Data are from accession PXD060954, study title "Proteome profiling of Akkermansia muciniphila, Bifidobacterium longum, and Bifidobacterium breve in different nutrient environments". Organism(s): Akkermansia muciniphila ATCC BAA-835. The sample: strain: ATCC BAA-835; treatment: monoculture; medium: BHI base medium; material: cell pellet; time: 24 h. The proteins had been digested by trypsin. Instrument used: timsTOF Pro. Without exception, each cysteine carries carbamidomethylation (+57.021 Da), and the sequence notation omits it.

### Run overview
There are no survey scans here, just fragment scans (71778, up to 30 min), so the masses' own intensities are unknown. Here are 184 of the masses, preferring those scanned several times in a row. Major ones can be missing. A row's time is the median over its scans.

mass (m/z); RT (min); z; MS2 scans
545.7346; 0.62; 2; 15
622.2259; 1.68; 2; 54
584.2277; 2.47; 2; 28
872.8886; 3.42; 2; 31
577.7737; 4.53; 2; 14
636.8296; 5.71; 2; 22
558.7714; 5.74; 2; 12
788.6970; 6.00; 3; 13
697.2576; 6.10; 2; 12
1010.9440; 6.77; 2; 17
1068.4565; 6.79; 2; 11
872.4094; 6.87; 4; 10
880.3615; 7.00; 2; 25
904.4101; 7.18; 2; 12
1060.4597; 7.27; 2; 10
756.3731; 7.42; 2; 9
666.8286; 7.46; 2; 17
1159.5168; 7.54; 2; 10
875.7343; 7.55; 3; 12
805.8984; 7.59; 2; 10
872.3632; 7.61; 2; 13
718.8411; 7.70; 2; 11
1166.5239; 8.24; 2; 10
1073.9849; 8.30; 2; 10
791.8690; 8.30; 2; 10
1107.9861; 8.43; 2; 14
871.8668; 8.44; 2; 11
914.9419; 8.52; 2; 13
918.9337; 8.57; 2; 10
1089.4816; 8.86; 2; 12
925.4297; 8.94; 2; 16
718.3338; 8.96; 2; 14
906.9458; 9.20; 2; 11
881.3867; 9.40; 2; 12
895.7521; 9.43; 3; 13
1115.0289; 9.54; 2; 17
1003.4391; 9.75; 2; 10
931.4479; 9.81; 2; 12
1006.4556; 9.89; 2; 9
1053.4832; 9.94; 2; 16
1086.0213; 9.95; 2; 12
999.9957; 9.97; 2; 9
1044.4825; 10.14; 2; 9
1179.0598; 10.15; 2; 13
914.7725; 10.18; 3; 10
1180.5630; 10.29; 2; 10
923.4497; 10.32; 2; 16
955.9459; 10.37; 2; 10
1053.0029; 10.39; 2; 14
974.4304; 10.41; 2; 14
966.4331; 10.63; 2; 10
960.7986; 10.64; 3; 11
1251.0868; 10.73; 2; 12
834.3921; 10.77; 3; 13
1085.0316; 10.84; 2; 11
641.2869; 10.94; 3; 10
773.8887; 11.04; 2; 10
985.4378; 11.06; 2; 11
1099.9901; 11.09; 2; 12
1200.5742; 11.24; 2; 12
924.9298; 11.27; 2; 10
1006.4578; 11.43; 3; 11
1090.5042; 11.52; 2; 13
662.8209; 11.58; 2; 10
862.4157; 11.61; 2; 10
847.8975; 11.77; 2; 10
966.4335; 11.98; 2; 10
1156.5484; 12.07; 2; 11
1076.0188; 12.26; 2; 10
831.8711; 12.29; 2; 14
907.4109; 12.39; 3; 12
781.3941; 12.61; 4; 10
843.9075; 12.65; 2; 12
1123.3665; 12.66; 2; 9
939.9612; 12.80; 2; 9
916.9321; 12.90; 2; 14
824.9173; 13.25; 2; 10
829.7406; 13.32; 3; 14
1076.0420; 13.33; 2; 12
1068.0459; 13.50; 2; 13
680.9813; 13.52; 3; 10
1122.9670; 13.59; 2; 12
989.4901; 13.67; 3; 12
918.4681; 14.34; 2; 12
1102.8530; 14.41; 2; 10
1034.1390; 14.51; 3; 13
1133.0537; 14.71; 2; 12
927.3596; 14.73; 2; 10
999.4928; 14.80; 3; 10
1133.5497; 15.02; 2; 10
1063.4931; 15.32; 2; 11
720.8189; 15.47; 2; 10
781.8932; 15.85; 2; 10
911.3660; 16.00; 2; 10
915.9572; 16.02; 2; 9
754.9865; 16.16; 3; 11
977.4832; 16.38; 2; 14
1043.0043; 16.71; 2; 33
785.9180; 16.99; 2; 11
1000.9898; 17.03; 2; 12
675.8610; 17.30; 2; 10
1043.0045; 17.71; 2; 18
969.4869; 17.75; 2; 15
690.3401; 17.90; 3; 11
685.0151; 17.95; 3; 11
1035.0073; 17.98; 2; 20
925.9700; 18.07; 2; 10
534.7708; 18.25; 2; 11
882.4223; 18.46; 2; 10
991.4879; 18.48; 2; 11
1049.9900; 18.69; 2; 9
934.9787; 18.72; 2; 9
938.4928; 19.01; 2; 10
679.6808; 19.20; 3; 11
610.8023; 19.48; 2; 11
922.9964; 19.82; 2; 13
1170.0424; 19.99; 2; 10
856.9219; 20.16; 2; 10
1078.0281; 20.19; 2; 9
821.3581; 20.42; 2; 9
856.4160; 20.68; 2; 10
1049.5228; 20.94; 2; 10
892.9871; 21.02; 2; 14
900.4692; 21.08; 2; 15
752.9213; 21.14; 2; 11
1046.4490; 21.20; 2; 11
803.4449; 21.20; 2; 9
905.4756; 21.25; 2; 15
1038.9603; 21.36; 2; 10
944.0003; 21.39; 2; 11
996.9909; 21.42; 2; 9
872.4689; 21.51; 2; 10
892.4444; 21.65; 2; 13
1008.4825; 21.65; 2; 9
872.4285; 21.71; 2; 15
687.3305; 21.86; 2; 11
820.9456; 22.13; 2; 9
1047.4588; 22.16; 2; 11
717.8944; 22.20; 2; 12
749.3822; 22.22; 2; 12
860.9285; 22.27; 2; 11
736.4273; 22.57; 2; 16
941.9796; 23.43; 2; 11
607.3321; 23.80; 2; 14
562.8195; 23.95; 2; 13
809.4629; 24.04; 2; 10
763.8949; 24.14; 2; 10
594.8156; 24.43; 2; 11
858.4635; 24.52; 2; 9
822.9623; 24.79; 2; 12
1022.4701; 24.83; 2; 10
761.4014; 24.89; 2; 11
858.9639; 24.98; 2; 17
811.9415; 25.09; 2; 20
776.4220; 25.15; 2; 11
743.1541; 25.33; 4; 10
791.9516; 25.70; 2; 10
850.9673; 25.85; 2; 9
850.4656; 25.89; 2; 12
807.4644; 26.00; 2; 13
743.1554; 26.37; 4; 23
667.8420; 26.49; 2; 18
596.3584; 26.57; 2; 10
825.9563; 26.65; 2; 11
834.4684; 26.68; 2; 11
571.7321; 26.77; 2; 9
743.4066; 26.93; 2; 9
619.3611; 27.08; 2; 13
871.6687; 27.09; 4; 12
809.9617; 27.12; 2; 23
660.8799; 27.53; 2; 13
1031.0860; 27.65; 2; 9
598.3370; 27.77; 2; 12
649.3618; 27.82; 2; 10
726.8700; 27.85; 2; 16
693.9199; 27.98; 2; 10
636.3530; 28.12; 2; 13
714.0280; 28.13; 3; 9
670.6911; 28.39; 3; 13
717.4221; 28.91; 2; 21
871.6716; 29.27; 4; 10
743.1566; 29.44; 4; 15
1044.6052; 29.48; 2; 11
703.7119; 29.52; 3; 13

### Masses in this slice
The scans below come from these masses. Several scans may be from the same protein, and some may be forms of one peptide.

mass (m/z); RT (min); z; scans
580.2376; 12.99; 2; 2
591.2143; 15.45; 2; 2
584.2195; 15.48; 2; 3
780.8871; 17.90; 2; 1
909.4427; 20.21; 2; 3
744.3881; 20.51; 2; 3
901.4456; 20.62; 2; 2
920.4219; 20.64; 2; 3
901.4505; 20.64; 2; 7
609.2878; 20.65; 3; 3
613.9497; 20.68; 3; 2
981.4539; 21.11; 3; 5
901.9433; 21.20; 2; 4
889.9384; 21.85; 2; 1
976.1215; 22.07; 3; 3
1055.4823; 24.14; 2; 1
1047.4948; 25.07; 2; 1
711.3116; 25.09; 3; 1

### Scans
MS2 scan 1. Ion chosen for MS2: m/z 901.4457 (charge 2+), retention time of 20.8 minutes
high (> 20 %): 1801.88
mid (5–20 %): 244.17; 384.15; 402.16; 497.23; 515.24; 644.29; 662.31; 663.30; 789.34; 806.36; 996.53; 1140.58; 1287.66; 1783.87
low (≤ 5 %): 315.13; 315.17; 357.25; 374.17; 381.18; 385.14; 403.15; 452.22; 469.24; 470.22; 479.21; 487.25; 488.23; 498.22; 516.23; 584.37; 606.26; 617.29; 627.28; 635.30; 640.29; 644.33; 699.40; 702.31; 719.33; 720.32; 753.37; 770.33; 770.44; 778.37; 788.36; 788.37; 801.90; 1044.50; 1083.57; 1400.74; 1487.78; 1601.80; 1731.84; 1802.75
Suggested sequence: AENSIFGSPEADNLLPK
Chance of being right: 0.99
Runners-up: none found
Source protein: Glutamate decarboxylase (Amuc_0372, B2UN99)
Peak assignments: 244.17 -> y2, 357.25 -> y3, 584.37 -> y5, 699.40 -> y6, 770.44 -> y7, 996.53 -> y9, 1083.57 -> y10, 1140.58 -> y11, 1287.66 -> y12, 644.33 -> y12^2, 1400.74 -> y13, 1487.78 -> y14, 1601.80 -> y15, 315.13 -> b3, 402.16 -> b4, 515.24 -> b5, 662.31 -> b6, 719.33 -> b7, 806.36 -> b8, 384.15 -> b4-18, 385.14 -> b4-17, 497.23 -> b5-18, 498.22 -> b5-17, 702.31 -> b7-17, 788.36 -> b8-18, 789.34 -> b8-17, 374.17 -> a4, 487.25 -> a5, 778.37 -> a8, 1801.88 -> p, 315.17 -> NSI internal, 640.29 -> PEADNL internal

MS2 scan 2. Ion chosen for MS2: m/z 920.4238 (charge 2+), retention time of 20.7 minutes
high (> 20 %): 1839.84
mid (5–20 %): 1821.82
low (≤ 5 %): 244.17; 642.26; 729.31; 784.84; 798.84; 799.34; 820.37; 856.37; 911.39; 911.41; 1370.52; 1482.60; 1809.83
Suggested sequence: AENSIFGSPEADNLLPK, carrying a calcium ion in place of two protons (+37.947 Da) at an undetermined site
Chance of being right: 0.40
Runners-up: none found
Source protein: Glutamate decarboxylase (Amuc_0372, B2UN99), if the peptide is right
Peak assignments: 244.17 -> y2, 820.37 -> y15^2, 1370.52 -> b13, 911.41 -> p-18^2, 1839.84 -> p

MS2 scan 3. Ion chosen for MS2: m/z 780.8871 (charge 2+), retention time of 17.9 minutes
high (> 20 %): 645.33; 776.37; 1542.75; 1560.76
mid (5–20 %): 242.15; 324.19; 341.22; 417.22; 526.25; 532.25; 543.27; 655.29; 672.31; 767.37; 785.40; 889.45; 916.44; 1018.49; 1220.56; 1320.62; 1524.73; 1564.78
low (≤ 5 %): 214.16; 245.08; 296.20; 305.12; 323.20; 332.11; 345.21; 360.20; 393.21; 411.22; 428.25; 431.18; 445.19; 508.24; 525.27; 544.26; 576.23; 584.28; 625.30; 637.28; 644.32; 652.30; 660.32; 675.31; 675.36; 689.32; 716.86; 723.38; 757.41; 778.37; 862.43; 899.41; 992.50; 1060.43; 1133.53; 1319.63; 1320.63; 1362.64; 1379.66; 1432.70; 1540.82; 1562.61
Suggested sequence: QLVSDELMLDGNAR
Chance of being right: 0.99
Runners-up: none found
Source protein: Glutamate decarboxylase (Amuc_0372, B2UN99)
Peak assignments: 360.20 -> y3, 417.22 -> y4, 532.25 -> y5, 645.33 -> y6, 776.37 -> y7, 889.45 -> y8, 1018.49 -> y9, 1133.53 -> y10, 1220.56 -> y11, 1319.63 -> y12, 660.32 -> y12^2, 1432.70 -> y13, 716.86 -> y13^2, 242.15 -> b2, 341.22 -> b3, 428.25 -> b4, 543.27 -> b5, 672.31 -> b6, 785.40 -> b7, 916.44 -> b8, 323.20 -> b3-18, 324.19 -> b3-17, 411.22 -> b4-17, 525.27 -> b5-18, 526.25 -> b5-17, 655.29 -> b6-17, 899.41 -> b8-17, 214.16 -> a2, 644.32 -> a6, 757.41 -> a7, 1560.76 -> p, 431.18 -> VSDE internal, 445.19 -> SDEL internal

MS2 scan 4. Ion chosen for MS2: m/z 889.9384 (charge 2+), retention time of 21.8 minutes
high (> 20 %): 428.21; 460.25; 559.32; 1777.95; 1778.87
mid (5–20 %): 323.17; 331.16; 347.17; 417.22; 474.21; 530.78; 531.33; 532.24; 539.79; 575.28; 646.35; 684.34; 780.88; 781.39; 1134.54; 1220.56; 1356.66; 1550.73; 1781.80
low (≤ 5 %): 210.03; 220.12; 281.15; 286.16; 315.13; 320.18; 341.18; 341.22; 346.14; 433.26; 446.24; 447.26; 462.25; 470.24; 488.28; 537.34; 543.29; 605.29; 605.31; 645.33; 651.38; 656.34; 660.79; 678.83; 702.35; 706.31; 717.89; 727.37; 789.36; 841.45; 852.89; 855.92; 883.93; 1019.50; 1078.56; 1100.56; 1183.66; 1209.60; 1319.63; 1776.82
Compared with scan 3, this peptide measures about 218.10 Da heavier. Recurring here: scan 3's y4, y5, y6, y11 and y12. Shifted by that mass: that scan's b2 to 460.25 (b4 here), b3 to 559.32 (b5 here), b4 to 646.35 (b6 here), b8 to 1134.54 (b10 here).
Suggested sequence: AFQLVSDELMLDGNAR
Chance of being right: 0.99
Runners-up: none found
Source protein: Glutamate decarboxylase (Amuc_0372, B2UN99)
Peak assignments: 417.22 -> y4, 532.24 -> y5, 645.33 -> y6, 1220.56 -> y11, 1319.63 -> y12, 780.88 -> y14^2, 347.17 -> b3, 460.25 -> b4, 559.32 -> b5, 646.35 -> b6, 1134.54 -> b10, 531.33 -> a5, 1778.87 -> p, 341.22 -> QLV internal, 488.28 -> FQLV internal

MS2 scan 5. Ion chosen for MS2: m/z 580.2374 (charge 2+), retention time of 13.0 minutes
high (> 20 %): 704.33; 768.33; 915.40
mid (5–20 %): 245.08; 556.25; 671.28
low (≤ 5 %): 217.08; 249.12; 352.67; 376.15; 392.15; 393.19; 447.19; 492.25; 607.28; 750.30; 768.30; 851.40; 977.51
Suggested sequence: DEFPDYAM(ox)R
Chance of being right: 0.99
Runners-up: none found
Source protein: Glutamate decarboxylase (Amuc_0372, B2UN99)
Peak assignments: 393.19 -> y3, 556.25 -> y4, 671.28 -> y5, 768.33 -> y6, 915.40 -> y7, 245.08 -> b2, 392.15 -> b3, 492.25 -> y4-64, 607.28 -> y5-64, 704.33 -> y6-64, 376.15 -> y6-17^2, 851.40 -> y7-64, 217.08 -> a2

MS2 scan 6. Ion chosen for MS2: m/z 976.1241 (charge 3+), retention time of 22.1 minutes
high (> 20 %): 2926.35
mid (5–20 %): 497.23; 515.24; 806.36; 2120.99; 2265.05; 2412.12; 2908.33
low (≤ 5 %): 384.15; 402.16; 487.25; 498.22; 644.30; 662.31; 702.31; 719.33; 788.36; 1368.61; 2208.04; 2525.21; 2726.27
Compared with scan 1, this peptide measures about 1124.47 Da heavier. The peaks in common include that scan's b4, b5, b6, b7 and b8. Moved by the same mass: scan 1's y2 to 1368.61 (y11 here), y9 to 2120.99 (y18 here), y10 to 2208.04 (y19 here), y11 to 2265.05 (y20 here), y12 to 2412.12 (y21 here).
Suggested sequence: AENSIFGSPEADNLLPKDEFPDYAMR
Chance of being right: 0.90
Runners-up: none found
Source protein: Glutamate decarboxylase (Amuc_0372, B2UN99)
Peak assignments: 1368.61 -> y11, 2120.99 -> y18, 2208.04 -> y19, 2265.05 -> y20, 2412.12 -> y21, 2525.21 -> y22, 2726.27 -> y24, 402.16 -> b4, 515.24 -> b5, 662.31 -> b6, 719.33 -> b7, 806.36 -> b8, 384.15 -> b4-18, 497.23 -> b5-18, 498.22 -> b5-17, 644.30 -> b6-18, 702.31 -> b7-17, 788.36 -> b8-18, 487.25 -> a5, 2926.35 -> p

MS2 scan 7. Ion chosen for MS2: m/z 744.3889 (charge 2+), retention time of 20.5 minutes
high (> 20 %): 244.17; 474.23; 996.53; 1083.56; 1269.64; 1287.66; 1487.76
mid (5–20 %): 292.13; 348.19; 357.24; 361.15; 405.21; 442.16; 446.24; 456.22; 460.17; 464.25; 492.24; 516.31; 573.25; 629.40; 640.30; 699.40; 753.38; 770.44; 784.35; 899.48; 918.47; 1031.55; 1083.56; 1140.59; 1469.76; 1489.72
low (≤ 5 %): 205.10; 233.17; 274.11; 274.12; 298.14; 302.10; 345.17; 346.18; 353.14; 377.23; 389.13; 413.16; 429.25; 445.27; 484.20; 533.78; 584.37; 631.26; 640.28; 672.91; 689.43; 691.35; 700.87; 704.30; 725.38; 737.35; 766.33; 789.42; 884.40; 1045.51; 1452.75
Relative to scan 1, the neutral mass is about 314.11 Da lighter. Recurring here: that scan's y3, y5, y6, y7, y9, y10, y11 and y12. Shifted by that mass: scan 1's b6 to 348.19 (b3 here), b7 to 405.21 (b4 here), b8 to 492.24 (b5 here).
Suggested sequence: SIFGSPEADNLLPK
Chance of being right: 0.99
Runners-up: none found
Source protein: Glutamate decarboxylase (Amuc_0372, B2UN99)
Peak assignments: 244.17 -> y2, 357.24 -> y3, 584.37 -> y5, 699.40 -> y6, 770.44 -> y7, 899.48 -> y8, 996.53 -> y9, 1083.56 -> y10, 1140.59 -> y11, 1287.66 -> y12, 700.87 -> y13^2, 348.19 -> b3, 405.21 -> b4, 492.24 -> b5, 533.78 -> y10-17^2, 1269.64 -> y12-18, 474.23 -> b5-18, 464.25 -> a5, 1487.76 -> p, 298.14 -> PEA internal, 413.16 -> PEAD internal

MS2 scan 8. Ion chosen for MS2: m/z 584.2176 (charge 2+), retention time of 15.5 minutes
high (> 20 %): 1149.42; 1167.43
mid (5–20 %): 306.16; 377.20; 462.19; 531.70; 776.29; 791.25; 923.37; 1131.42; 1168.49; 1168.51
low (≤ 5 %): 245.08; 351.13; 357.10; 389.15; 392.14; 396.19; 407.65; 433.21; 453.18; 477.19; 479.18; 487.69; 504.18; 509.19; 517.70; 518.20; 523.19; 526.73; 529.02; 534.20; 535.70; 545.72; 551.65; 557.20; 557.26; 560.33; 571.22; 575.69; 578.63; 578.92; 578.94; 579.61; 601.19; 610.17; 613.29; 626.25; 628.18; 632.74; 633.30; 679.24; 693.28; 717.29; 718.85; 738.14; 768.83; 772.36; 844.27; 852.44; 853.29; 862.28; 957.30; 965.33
Relative to scan 5, this peptide measures about 7.96 Da heavier. Shared peaks include that scan's b2 and b3. Shifted by that mass: scan 5's y5 to 679.24, y6 to 776.29, y7 to 923.37.
Suggested sequence: DEFPDYAMR, carrying an aluminium ion in place of three protons (+23.958 Da) at an undetermined site
Chance of being right: 0.90
Runners-up: none found
Source protein: Glutamate decarboxylase (Amuc_0372, B2UN99)
Peak assignments: 306.16 -> y2, 377.20 -> y3, 679.24 -> y5, 776.29 -> y6, 923.37 -> y7, 462.19 -> y7^2, 245.08 -> b2, 392.14 -> b3, 628.18 -> b5, 791.25 -> b6, 862.28 -> b7, 453.18 -> y7-18^2, 517.70 -> y8-18^2, 518.20 -> y8-17^2, 610.17 -> b5-18, 844.27 -> b7-18, 1167.43 -> p

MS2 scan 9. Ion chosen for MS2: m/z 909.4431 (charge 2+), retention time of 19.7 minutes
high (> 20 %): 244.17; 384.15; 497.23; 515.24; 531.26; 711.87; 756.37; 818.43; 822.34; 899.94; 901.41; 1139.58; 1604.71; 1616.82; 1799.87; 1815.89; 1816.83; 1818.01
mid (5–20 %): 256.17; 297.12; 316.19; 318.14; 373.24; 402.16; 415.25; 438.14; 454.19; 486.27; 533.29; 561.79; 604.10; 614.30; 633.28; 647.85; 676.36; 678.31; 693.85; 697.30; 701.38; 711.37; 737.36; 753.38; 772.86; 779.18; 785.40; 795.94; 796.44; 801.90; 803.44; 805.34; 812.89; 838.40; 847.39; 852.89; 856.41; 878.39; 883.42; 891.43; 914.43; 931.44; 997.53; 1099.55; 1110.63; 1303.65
Suggested sequence: no confident match

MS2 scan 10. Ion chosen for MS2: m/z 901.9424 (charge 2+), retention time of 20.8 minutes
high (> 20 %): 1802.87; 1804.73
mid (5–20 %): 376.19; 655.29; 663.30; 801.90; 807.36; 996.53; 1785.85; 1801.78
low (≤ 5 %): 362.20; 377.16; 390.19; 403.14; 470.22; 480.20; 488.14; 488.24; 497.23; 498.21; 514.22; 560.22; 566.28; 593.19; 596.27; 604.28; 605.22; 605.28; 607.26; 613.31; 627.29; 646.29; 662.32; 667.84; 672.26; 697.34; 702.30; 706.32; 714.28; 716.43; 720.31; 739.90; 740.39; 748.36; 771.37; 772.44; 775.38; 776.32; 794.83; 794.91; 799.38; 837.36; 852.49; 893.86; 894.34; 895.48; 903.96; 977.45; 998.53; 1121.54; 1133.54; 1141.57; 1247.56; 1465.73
Suggested sequence: AEN(deam)SIFGSPEADNLLPK
Chance of being right: 0.45
Runners-up: none found
Source protein: Glutamate decarboxylase (Amuc_0372, B2UN99), if the peptide is right
Peak assignments: 996.53 -> y9, 801.90 -> y15^2, 403.14 -> b4, 663.30 -> b6, 720.31 -> b7, 807.36 -> b8, 498.21 -> b5-18, 702.30 -> b7-18, 1802.87 -> p

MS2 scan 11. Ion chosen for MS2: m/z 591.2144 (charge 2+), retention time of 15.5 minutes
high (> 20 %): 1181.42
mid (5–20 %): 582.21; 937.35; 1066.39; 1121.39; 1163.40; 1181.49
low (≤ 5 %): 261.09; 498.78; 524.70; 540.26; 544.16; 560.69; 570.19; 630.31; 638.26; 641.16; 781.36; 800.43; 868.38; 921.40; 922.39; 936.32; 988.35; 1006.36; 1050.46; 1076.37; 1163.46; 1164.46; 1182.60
Suggested sequence: DEFPDYAMR with a calcium ion in place of two protons (+37.947 Da) (unlocalised)
Chance of being right: 0.40
Runners-up: none found
Source protein: Glutamate decarboxylase (Amuc_0372, B2UN99), if the peptide is right
Peak assignments: 540.26 -> y4, 937.35 -> y7, 1066.39 -> y8, 524.70 -> y8-18^2, 582.21 -> p-18^2, 1181.42 -> p

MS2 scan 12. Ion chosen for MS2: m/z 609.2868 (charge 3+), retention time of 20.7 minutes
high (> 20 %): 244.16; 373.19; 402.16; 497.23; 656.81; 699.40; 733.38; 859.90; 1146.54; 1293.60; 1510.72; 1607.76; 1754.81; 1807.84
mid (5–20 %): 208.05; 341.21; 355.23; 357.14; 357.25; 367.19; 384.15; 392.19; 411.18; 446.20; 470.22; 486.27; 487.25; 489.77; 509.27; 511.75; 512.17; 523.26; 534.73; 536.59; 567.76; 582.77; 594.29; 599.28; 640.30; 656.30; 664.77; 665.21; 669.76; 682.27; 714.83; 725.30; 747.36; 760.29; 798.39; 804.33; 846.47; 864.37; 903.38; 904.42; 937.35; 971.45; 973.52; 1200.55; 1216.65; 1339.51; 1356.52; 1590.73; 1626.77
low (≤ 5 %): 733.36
Compared with scan 1, this peptide measures about 23.96 Da heavier. The peaks in common include that scan's b4, y2, y3 and y6.
Suggested sequence: AENSIFGSPEADNLLPK + an aluminium ion in place of three protons (+23.958 Da) (site open)
Chance of being right: 0.90
Runners-up: none found
Source protein: Glutamate decarboxylase (Amuc_0372, B2UN99)
Peak assignments: 244.16 -> y2, 357.25 -> y3, 699.40 -> y6, 582.77 -> y11^2, 1754.81 -> y16, 402.16 -> b4, 1356.52 -> b13, 1146.54 -> y11-18, 1293.60 -> y12-18, 747.36 -> y14-18^2, 1607.76 -> y15-18, 384.15 -> b4-18

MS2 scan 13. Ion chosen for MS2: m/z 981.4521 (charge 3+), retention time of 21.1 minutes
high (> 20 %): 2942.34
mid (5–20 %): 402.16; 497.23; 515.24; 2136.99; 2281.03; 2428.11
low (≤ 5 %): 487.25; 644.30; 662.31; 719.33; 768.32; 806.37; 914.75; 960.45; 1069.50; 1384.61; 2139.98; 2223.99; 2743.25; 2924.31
Compared with scan 6, this peptide measures about 15.98 Da heavier. Recurring here: scan 6's b4, b5, b6, b7 and b8. Shifted by that mass: scan 6's y11 to 1384.61, y18 to 2136.99, y19 to 2223.99, y20 to 2281.03, y21 to 2428.11.
Suggested sequence: AENSIFGSPEADNLLPKDEFPDYAM(ox)R
Chance of being right: 0.90
Runners-up: none found
Source protein: Glutamate decarboxylase (Amuc_0372, B2UN99)
Peak assignments: 768.32 -> y6, 644.30 -> y10^2, 1384.61 -> y11, 2136.99 -> y18, 2223.99 -> y19, 2281.03 -> y20, 2428.11 -> y21, 914.75 -> y24^3, 402.16 -> b4, 515.24 -> b5, 662.31 -> b6, 719.33 -> b7, 806.37 -> b8, 497.23 -> b5-18, 487.25 -> a5, 2942.34 -> p

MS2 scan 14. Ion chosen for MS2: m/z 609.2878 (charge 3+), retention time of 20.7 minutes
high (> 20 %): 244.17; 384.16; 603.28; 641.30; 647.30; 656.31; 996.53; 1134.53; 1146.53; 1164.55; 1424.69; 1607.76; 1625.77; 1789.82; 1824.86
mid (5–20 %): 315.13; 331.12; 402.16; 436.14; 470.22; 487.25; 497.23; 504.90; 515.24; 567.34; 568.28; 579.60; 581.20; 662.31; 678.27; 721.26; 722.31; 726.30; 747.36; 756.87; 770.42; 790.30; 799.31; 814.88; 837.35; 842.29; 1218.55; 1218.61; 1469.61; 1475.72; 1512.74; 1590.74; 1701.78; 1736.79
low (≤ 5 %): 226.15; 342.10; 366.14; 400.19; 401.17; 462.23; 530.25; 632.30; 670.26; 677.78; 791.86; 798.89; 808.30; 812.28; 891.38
Suggested sequence: AENSIFGSPEADNLLPK with an aluminium ion in place of three protons (+23.958 Da); the site is not settled
Chance of being right: 0.40
Runners-up: none found
Source protein: Glutamate decarboxylase (Amuc_0372, B2UN99), if the peptide is right
Peak assignments: 244.17 -> y2, 1164.55 -> y11, 656.31 -> y12^2, 1424.69 -> y13, 1625.77 -> y15, 315.13 -> b3, 402.16 -> b4, 515.24 -> b5, 662.31 -> b6, 1469.61 -> b14, 226.15 -> y2-18, 567.34 -> y5-17, 1146.53 -> y11-18, 647.30 -> y12-18^2, 747.36 -> y14-18^2, 1607.76 -> y15-18, 1736.79 -> y16-18, 384.16 -> b4-18, 497.23 -> b5-18, 487.25 -> a5, 603.28 -> p-18^3, 331.12 -> ENS internal, 462.23 -> NSIF internal

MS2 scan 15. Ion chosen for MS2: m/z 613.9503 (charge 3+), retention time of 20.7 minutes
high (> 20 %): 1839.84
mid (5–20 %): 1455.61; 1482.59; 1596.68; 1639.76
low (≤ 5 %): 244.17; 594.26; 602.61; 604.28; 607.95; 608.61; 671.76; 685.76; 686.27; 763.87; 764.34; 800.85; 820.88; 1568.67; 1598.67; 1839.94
Suggested sequence: no reliable match

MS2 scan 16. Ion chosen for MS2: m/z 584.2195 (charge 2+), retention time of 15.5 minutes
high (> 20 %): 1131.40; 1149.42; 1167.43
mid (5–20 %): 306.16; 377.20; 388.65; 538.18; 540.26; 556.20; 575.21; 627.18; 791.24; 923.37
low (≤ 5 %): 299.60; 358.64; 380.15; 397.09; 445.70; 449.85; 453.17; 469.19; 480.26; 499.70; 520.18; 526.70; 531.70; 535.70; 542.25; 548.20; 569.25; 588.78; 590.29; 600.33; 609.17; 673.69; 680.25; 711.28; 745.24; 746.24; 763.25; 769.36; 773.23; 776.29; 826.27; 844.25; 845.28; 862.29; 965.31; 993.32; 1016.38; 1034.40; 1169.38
The same precursor as scan 8 and at about the same time. The peaks in common include scan 8's b6, b7, y2, y3, y6 and y7.
Suggested sequence: DEFPDYAMR and an aluminium ion in place of three protons (+23.958 Da), position not fixed by the fragments
Chance of being right: 0.90
Runners-up: none found
Source protein: Glutamate decarboxylase (Amuc_0372, B2UN99)
Peak assignments: 306.16 -> y2, 377.20 -> y3, 540.26 -> y4, 776.29 -> y6, 388.65 -> y6^2, 923.37 -> y7, 526.70 -> y8^2, 791.24 -> b6, 862.29 -> b7, 993.32 -> b8, 453.17 -> y7-18^2, 1034.40 -> y8-18, 773.23 -> b6-18, 763.25 -> a6, 575.21 -> p-18^2, 1167.43 -> p

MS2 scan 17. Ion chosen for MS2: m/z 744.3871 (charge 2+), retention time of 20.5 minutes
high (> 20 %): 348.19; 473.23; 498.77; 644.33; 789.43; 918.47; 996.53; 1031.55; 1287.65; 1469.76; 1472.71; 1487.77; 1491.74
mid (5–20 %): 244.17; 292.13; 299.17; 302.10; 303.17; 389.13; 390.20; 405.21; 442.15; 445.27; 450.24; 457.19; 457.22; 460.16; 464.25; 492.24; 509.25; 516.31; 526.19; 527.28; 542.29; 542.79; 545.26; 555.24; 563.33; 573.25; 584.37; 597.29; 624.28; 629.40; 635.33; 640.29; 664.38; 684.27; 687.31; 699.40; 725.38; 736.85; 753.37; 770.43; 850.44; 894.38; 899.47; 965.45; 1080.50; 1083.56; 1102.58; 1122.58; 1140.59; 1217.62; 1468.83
Same precursor as scan 7 and at about the same time. The peaks in common include that scan's y5, y6, y7, y8, y9, y10, y11 and y12.
Suggested sequence: SIFGSPEADNLLPK
Chance of being right: 0.99
Runners-up: none found
Source protein: Glutamate decarboxylase (Amuc_0372, B2UN99)
Peak assignments: 244.17 -> y2, 584.37 -> y5, 699.40 -> y6, 770.43 -> y7, 899.47 -> y8, 450.24 -> y8^2, 996.53 -> y9, 498.77 -> y9^2, 1083.56 -> y10, 542.29 -> y10^2, 1140.59 -> y11, 1287.65 -> y12, 644.33 -> y12^2, 348.19 -> b3, 405.21 -> b4, 492.24 -> b5, 1122.58 -> y11-18, 635.33 -> y12-18^2, 464.25 -> a5, 1487.77 -> p, 292.13 -> FGS internal, 640.29 -> PEADNL internal, 542.79 -> y10^2 iso1

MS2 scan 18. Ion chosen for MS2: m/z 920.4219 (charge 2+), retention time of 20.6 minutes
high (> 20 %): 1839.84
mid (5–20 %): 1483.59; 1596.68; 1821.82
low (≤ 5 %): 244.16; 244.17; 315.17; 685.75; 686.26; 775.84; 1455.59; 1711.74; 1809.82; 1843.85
Suggested sequence: unidentified

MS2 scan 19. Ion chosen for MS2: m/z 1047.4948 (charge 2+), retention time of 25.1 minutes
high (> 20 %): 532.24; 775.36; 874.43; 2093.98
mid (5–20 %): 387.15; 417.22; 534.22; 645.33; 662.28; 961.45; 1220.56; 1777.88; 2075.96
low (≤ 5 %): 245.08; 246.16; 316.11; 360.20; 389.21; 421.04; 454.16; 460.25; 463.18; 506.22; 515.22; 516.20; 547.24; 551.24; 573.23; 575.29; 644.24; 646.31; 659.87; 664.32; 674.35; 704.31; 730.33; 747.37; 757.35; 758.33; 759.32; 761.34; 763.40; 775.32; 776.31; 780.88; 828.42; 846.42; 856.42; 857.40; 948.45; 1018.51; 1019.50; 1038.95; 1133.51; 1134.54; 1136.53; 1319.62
Against scan 4, this peptide measures about 315.11 Da heavier. Recurring here: scan 4's y4, y5, y6, y11, y12 and y14^2. Moved by the same mass: that scan's b3 to 662.28 (b6 here), b4 to 775.36 (b7 here), b5 to 874.43 (b8 here), b6 to 961.45 (b9 here).
Suggested sequence: AEDAFQLVSDELMLDGNAR
Chance of being right: 0.99
Runners-up: none found
Source protein: Glutamate decarboxylase (Amuc_0372, B2UN99)
Peak assignments: 246.16 -> y2, 360.20 -> y3, 417.22 -> y4, 532.24 -> y5, 645.33 -> y6, 1018.51 -> y9, 1133.51 -> y10, 1220.56 -> y11, 1319.62 -> y12, 780.88 -> y14^2, 316.11 -> b3, 387.15 -> b4, 534.22 -> b5, 662.28 -> b6, 775.36 -> b7, 874.43 -> b8, 961.45 -> b9, 515.22 -> y5-17, 516.20 -> b5-18, 757.35 -> b7-18, 758.33 -> b7-17, 856.42 -> b8-18, 857.40 -> b8-17, 506.22 -> a5, 747.37 -> a7, 2093.98 -> p, 245.08 -> ED internal, 460.25 -> AFQL internal, 463.18 -> EDAF internal

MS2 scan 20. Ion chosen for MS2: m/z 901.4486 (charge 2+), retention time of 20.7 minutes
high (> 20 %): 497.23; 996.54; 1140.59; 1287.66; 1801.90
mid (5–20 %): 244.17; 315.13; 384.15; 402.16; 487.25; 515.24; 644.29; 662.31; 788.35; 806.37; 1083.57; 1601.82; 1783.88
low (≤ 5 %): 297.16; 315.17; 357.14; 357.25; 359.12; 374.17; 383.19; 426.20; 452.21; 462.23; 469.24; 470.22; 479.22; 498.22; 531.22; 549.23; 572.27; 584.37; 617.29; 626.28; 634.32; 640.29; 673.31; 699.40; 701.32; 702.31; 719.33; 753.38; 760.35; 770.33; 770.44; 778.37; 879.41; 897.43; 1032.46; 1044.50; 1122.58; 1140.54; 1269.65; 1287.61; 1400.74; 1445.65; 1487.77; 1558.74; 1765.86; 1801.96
Same precursor as scan 1 and at about the same time. The peaks in common include that scan's y7, y9, y10, y11, y12, y13, y14 and y15.
Suggested sequence: AENSIFGSPEADNLLPK
Chance of being right: 0.99
Runners-up: none found
Source protein: Glutamate decarboxylase (Amuc_0372, B2UN99)
Peak assignments: 244.17 -> y2, 357.25 -> y3, 584.37 -> y5, 699.40 -> y6, 770.44 -> y7, 996.54 -> y9, 1083.57 -> y10, 1140.59 -> y11, 1287.66 -> y12, 1400.74 -> y13, 1487.77 -> y14, 1601.82 -> y15, 315.13 -> b3, 402.16 -> b4, 515.24 -> b5, 662.31 -> b6, 719.33 -> b7, 806.37 -> b8, 1032.46 -> b10, 1445.65 -> b14, 1558.74 -> b15, 1122.58 -> y11-18, 1269.65 -> y12-18, 384.15 -> b4-18, 497.23 -> b5-18, 498.22 -> b5-17, 701.32 -> b7-18, 702.31 -> b7-17, 788.35 -> b8-18, 374.17 -> a4, 487.25 -> a5, 634.32 -> a6, 778.37 -> a8, 1801.90 -> p, 297.16 -> NSI-18 internal, 315.17 -> NSI internal, 462.23 -> NSIF internal, 640.29 -> PEADNL internal

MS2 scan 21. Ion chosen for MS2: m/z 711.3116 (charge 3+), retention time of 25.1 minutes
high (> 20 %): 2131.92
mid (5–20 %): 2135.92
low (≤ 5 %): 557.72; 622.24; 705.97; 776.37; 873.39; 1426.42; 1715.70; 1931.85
Suggested sequence: AEDAFQLVSDELMLDGNAR, carrying a calcium ion in place of two protons (+37.947 Da) at an undetermined site
Chance of being right: 0.40
Runners-up: none found
Source protein: Glutamate decarboxylase (Amuc_0372, B2UN99), if the peptide is right
Peak assignments: 776.37 -> y7, 873.39 -> y15^2, 1931.85 -> y17, 1715.70 -> b15, 2131.92 -> p

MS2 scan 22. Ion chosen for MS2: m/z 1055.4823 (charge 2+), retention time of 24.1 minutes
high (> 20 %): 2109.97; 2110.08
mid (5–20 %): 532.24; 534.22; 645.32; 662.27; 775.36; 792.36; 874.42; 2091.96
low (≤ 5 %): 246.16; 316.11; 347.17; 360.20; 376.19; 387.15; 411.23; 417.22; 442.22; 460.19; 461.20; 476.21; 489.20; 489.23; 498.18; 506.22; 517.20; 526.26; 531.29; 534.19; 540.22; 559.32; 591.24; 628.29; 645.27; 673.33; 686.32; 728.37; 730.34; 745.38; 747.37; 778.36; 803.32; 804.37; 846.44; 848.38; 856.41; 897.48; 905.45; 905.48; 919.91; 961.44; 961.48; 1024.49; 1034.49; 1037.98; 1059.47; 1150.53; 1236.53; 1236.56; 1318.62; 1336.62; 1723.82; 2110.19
Relative to scan 19, this peptide measures about 15.97 Da heavier. Recurring here: scan 19's b6, b7, b8, y2, y3, y4, y5 and y6. Shifted by that mass: scan 19's y9 to 1034.49, y11 to 1236.56.
Suggested sequence: AEDAFQLVSDELM(ox)LDGNAR
Chance of being right: 0.90
Runners-up: none found
Source protein: Glutamate decarboxylase (Amuc_0372, B2UN99)
Peak assignments: 246.16 -> y2, 360.20 -> y3, 417.22 -> y4, 532.24 -> y5, 645.32 -> y6, 792.36 -> y7, 905.45 -> y8, 1034.49 -> y9, 1236.56 -> y11, 1723.82 -> y15, 316.11 -> b3, 387.15 -> b4, 534.22 -> b5, 662.27 -> b6, 775.36 -> b7, 874.42 -> b8, 1318.62 -> b12, 856.41 -> b8-18, 1059.47 -> b10-17, 506.22 -> a5, 747.37 -> a7, 2109.97 -> p, 347.17 -> AFQ internal

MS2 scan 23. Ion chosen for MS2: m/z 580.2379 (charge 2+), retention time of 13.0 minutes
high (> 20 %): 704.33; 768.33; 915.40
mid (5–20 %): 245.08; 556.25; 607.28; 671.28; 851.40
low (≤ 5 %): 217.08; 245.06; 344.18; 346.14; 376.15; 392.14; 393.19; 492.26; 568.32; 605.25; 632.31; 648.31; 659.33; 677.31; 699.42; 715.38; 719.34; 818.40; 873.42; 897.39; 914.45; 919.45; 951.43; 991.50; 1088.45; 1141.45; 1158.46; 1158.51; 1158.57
Same precursor as scan 5 and at about the same time. The peaks in common include scan 5's b2, b3, y3, y4, y5, y6 and y7.
Suggested sequence: DEFPDYAM(ox)R
Chance of being right: 0.99
Runners-up: none found
Source protein: Glutamate decarboxylase (Amuc_0372, B2UN99)
Peak assignments: 393.19 -> y3, 556.25 -> y4, 671.28 -> y5, 768.33 -> y6, 915.40 -> y7, 245.08 -> b2, 392.14 -> b3, 492.26 -> y4-64, 607.28 -> y5-64, 704.33 -> y6-64, 851.40 -> y7-64, 897.39 -> y7-18, 217.08 -> a2, 376.15 -> PDY internal
Apparently also in the isolation window: LRNPSFAEYYSHPR, charge 3, m/z 579.62; its peaks: 568.32 -> b5, 659.33 -> y5, 715.38 -> b6, 951.43 -> y7

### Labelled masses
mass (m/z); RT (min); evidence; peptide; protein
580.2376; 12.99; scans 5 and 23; DEFPDYAM(ox)R; Glutamate decarboxylase (B2UN99)
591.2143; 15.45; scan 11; DEFPDYAMR and a calcium ion in place of two protons (+37.947 Da), position not fixed by the fragments (only a guess); Glutamate decarboxylase (B2UN99), if the peptide is right
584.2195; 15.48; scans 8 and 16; DEFPDYAMR plus an aluminium ion in place of three protons (+23.958 Da), site not determined; Glutamate decarboxylase (B2UN99)
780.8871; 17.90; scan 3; QLVSDELMLDGNAR; Glutamate decarboxylase (B2UN99)
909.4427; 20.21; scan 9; unassigned; -
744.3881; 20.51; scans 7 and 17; SIFGSPEADNLLPK; Glutamate decarboxylase (B2UN99)
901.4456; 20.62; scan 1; AENSIFGSPEADNLLPK; Glutamate decarboxylase (B2UN99)
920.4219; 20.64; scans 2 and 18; AENSIFGSPEADNLLPK plus a calcium ion in place of two protons (+37.947 Da), site not determined (only a guess); Glutamate decarboxylase (B2UN99), if the peptide is right
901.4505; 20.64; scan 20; AENSIFGSPEADNLLPK; Glutamate decarboxylase (B2UN99)
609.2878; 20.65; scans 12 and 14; AENSIFGSPEADNLLPK, carrying an aluminium ion in place of three protons (+23.958 Da) at an undetermined site; Glutamate decarboxylase (B2UN99)
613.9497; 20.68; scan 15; unassigned; -
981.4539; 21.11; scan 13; AENSIFGSPEADNLLPKDEFPDYAM(ox)R; Glutamate decarboxylase (B2UN99)
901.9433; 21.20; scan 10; AEN(deam)SIFGSPEADNLLPK (only a guess); Glutamate decarboxylase (B2UN99), if the peptide is right
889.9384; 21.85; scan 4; AFQLVSDELMLDGNAR; Glutamate decarboxylase (B2UN99)
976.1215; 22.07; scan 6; AENSIFGSPEADNLLPKDEFPDYAMR; Glutamate decarboxylase (B2UN99)
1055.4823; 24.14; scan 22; AEDAFQLVSDELM(ox)LDGNAR; Glutamate decarboxylase (B2UN99)
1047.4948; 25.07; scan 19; AEDAFQLVSDELMLDGNAR; Glutamate decarboxylase (B2UN99)
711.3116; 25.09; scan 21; AEDAFQLVSDELMLDGNAR, carrying a calcium ion in place of two protons (+37.947 Da) at an undetermined site (only a guess); Glutamate decarboxylase (B2UN99), if the peptide is right

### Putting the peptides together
- Scans 1, 3, 4, 5, 6, 7, 8, 12, 13, 16, 17, 19, 20, 22 and 23: 7 peptides of Glutamate decarboxylase (Amuc_0372, B2UN99). These scans cover residues 13-57 of its 466 residues. Scans 2, 10, 11, 14 and 21 may belong here too.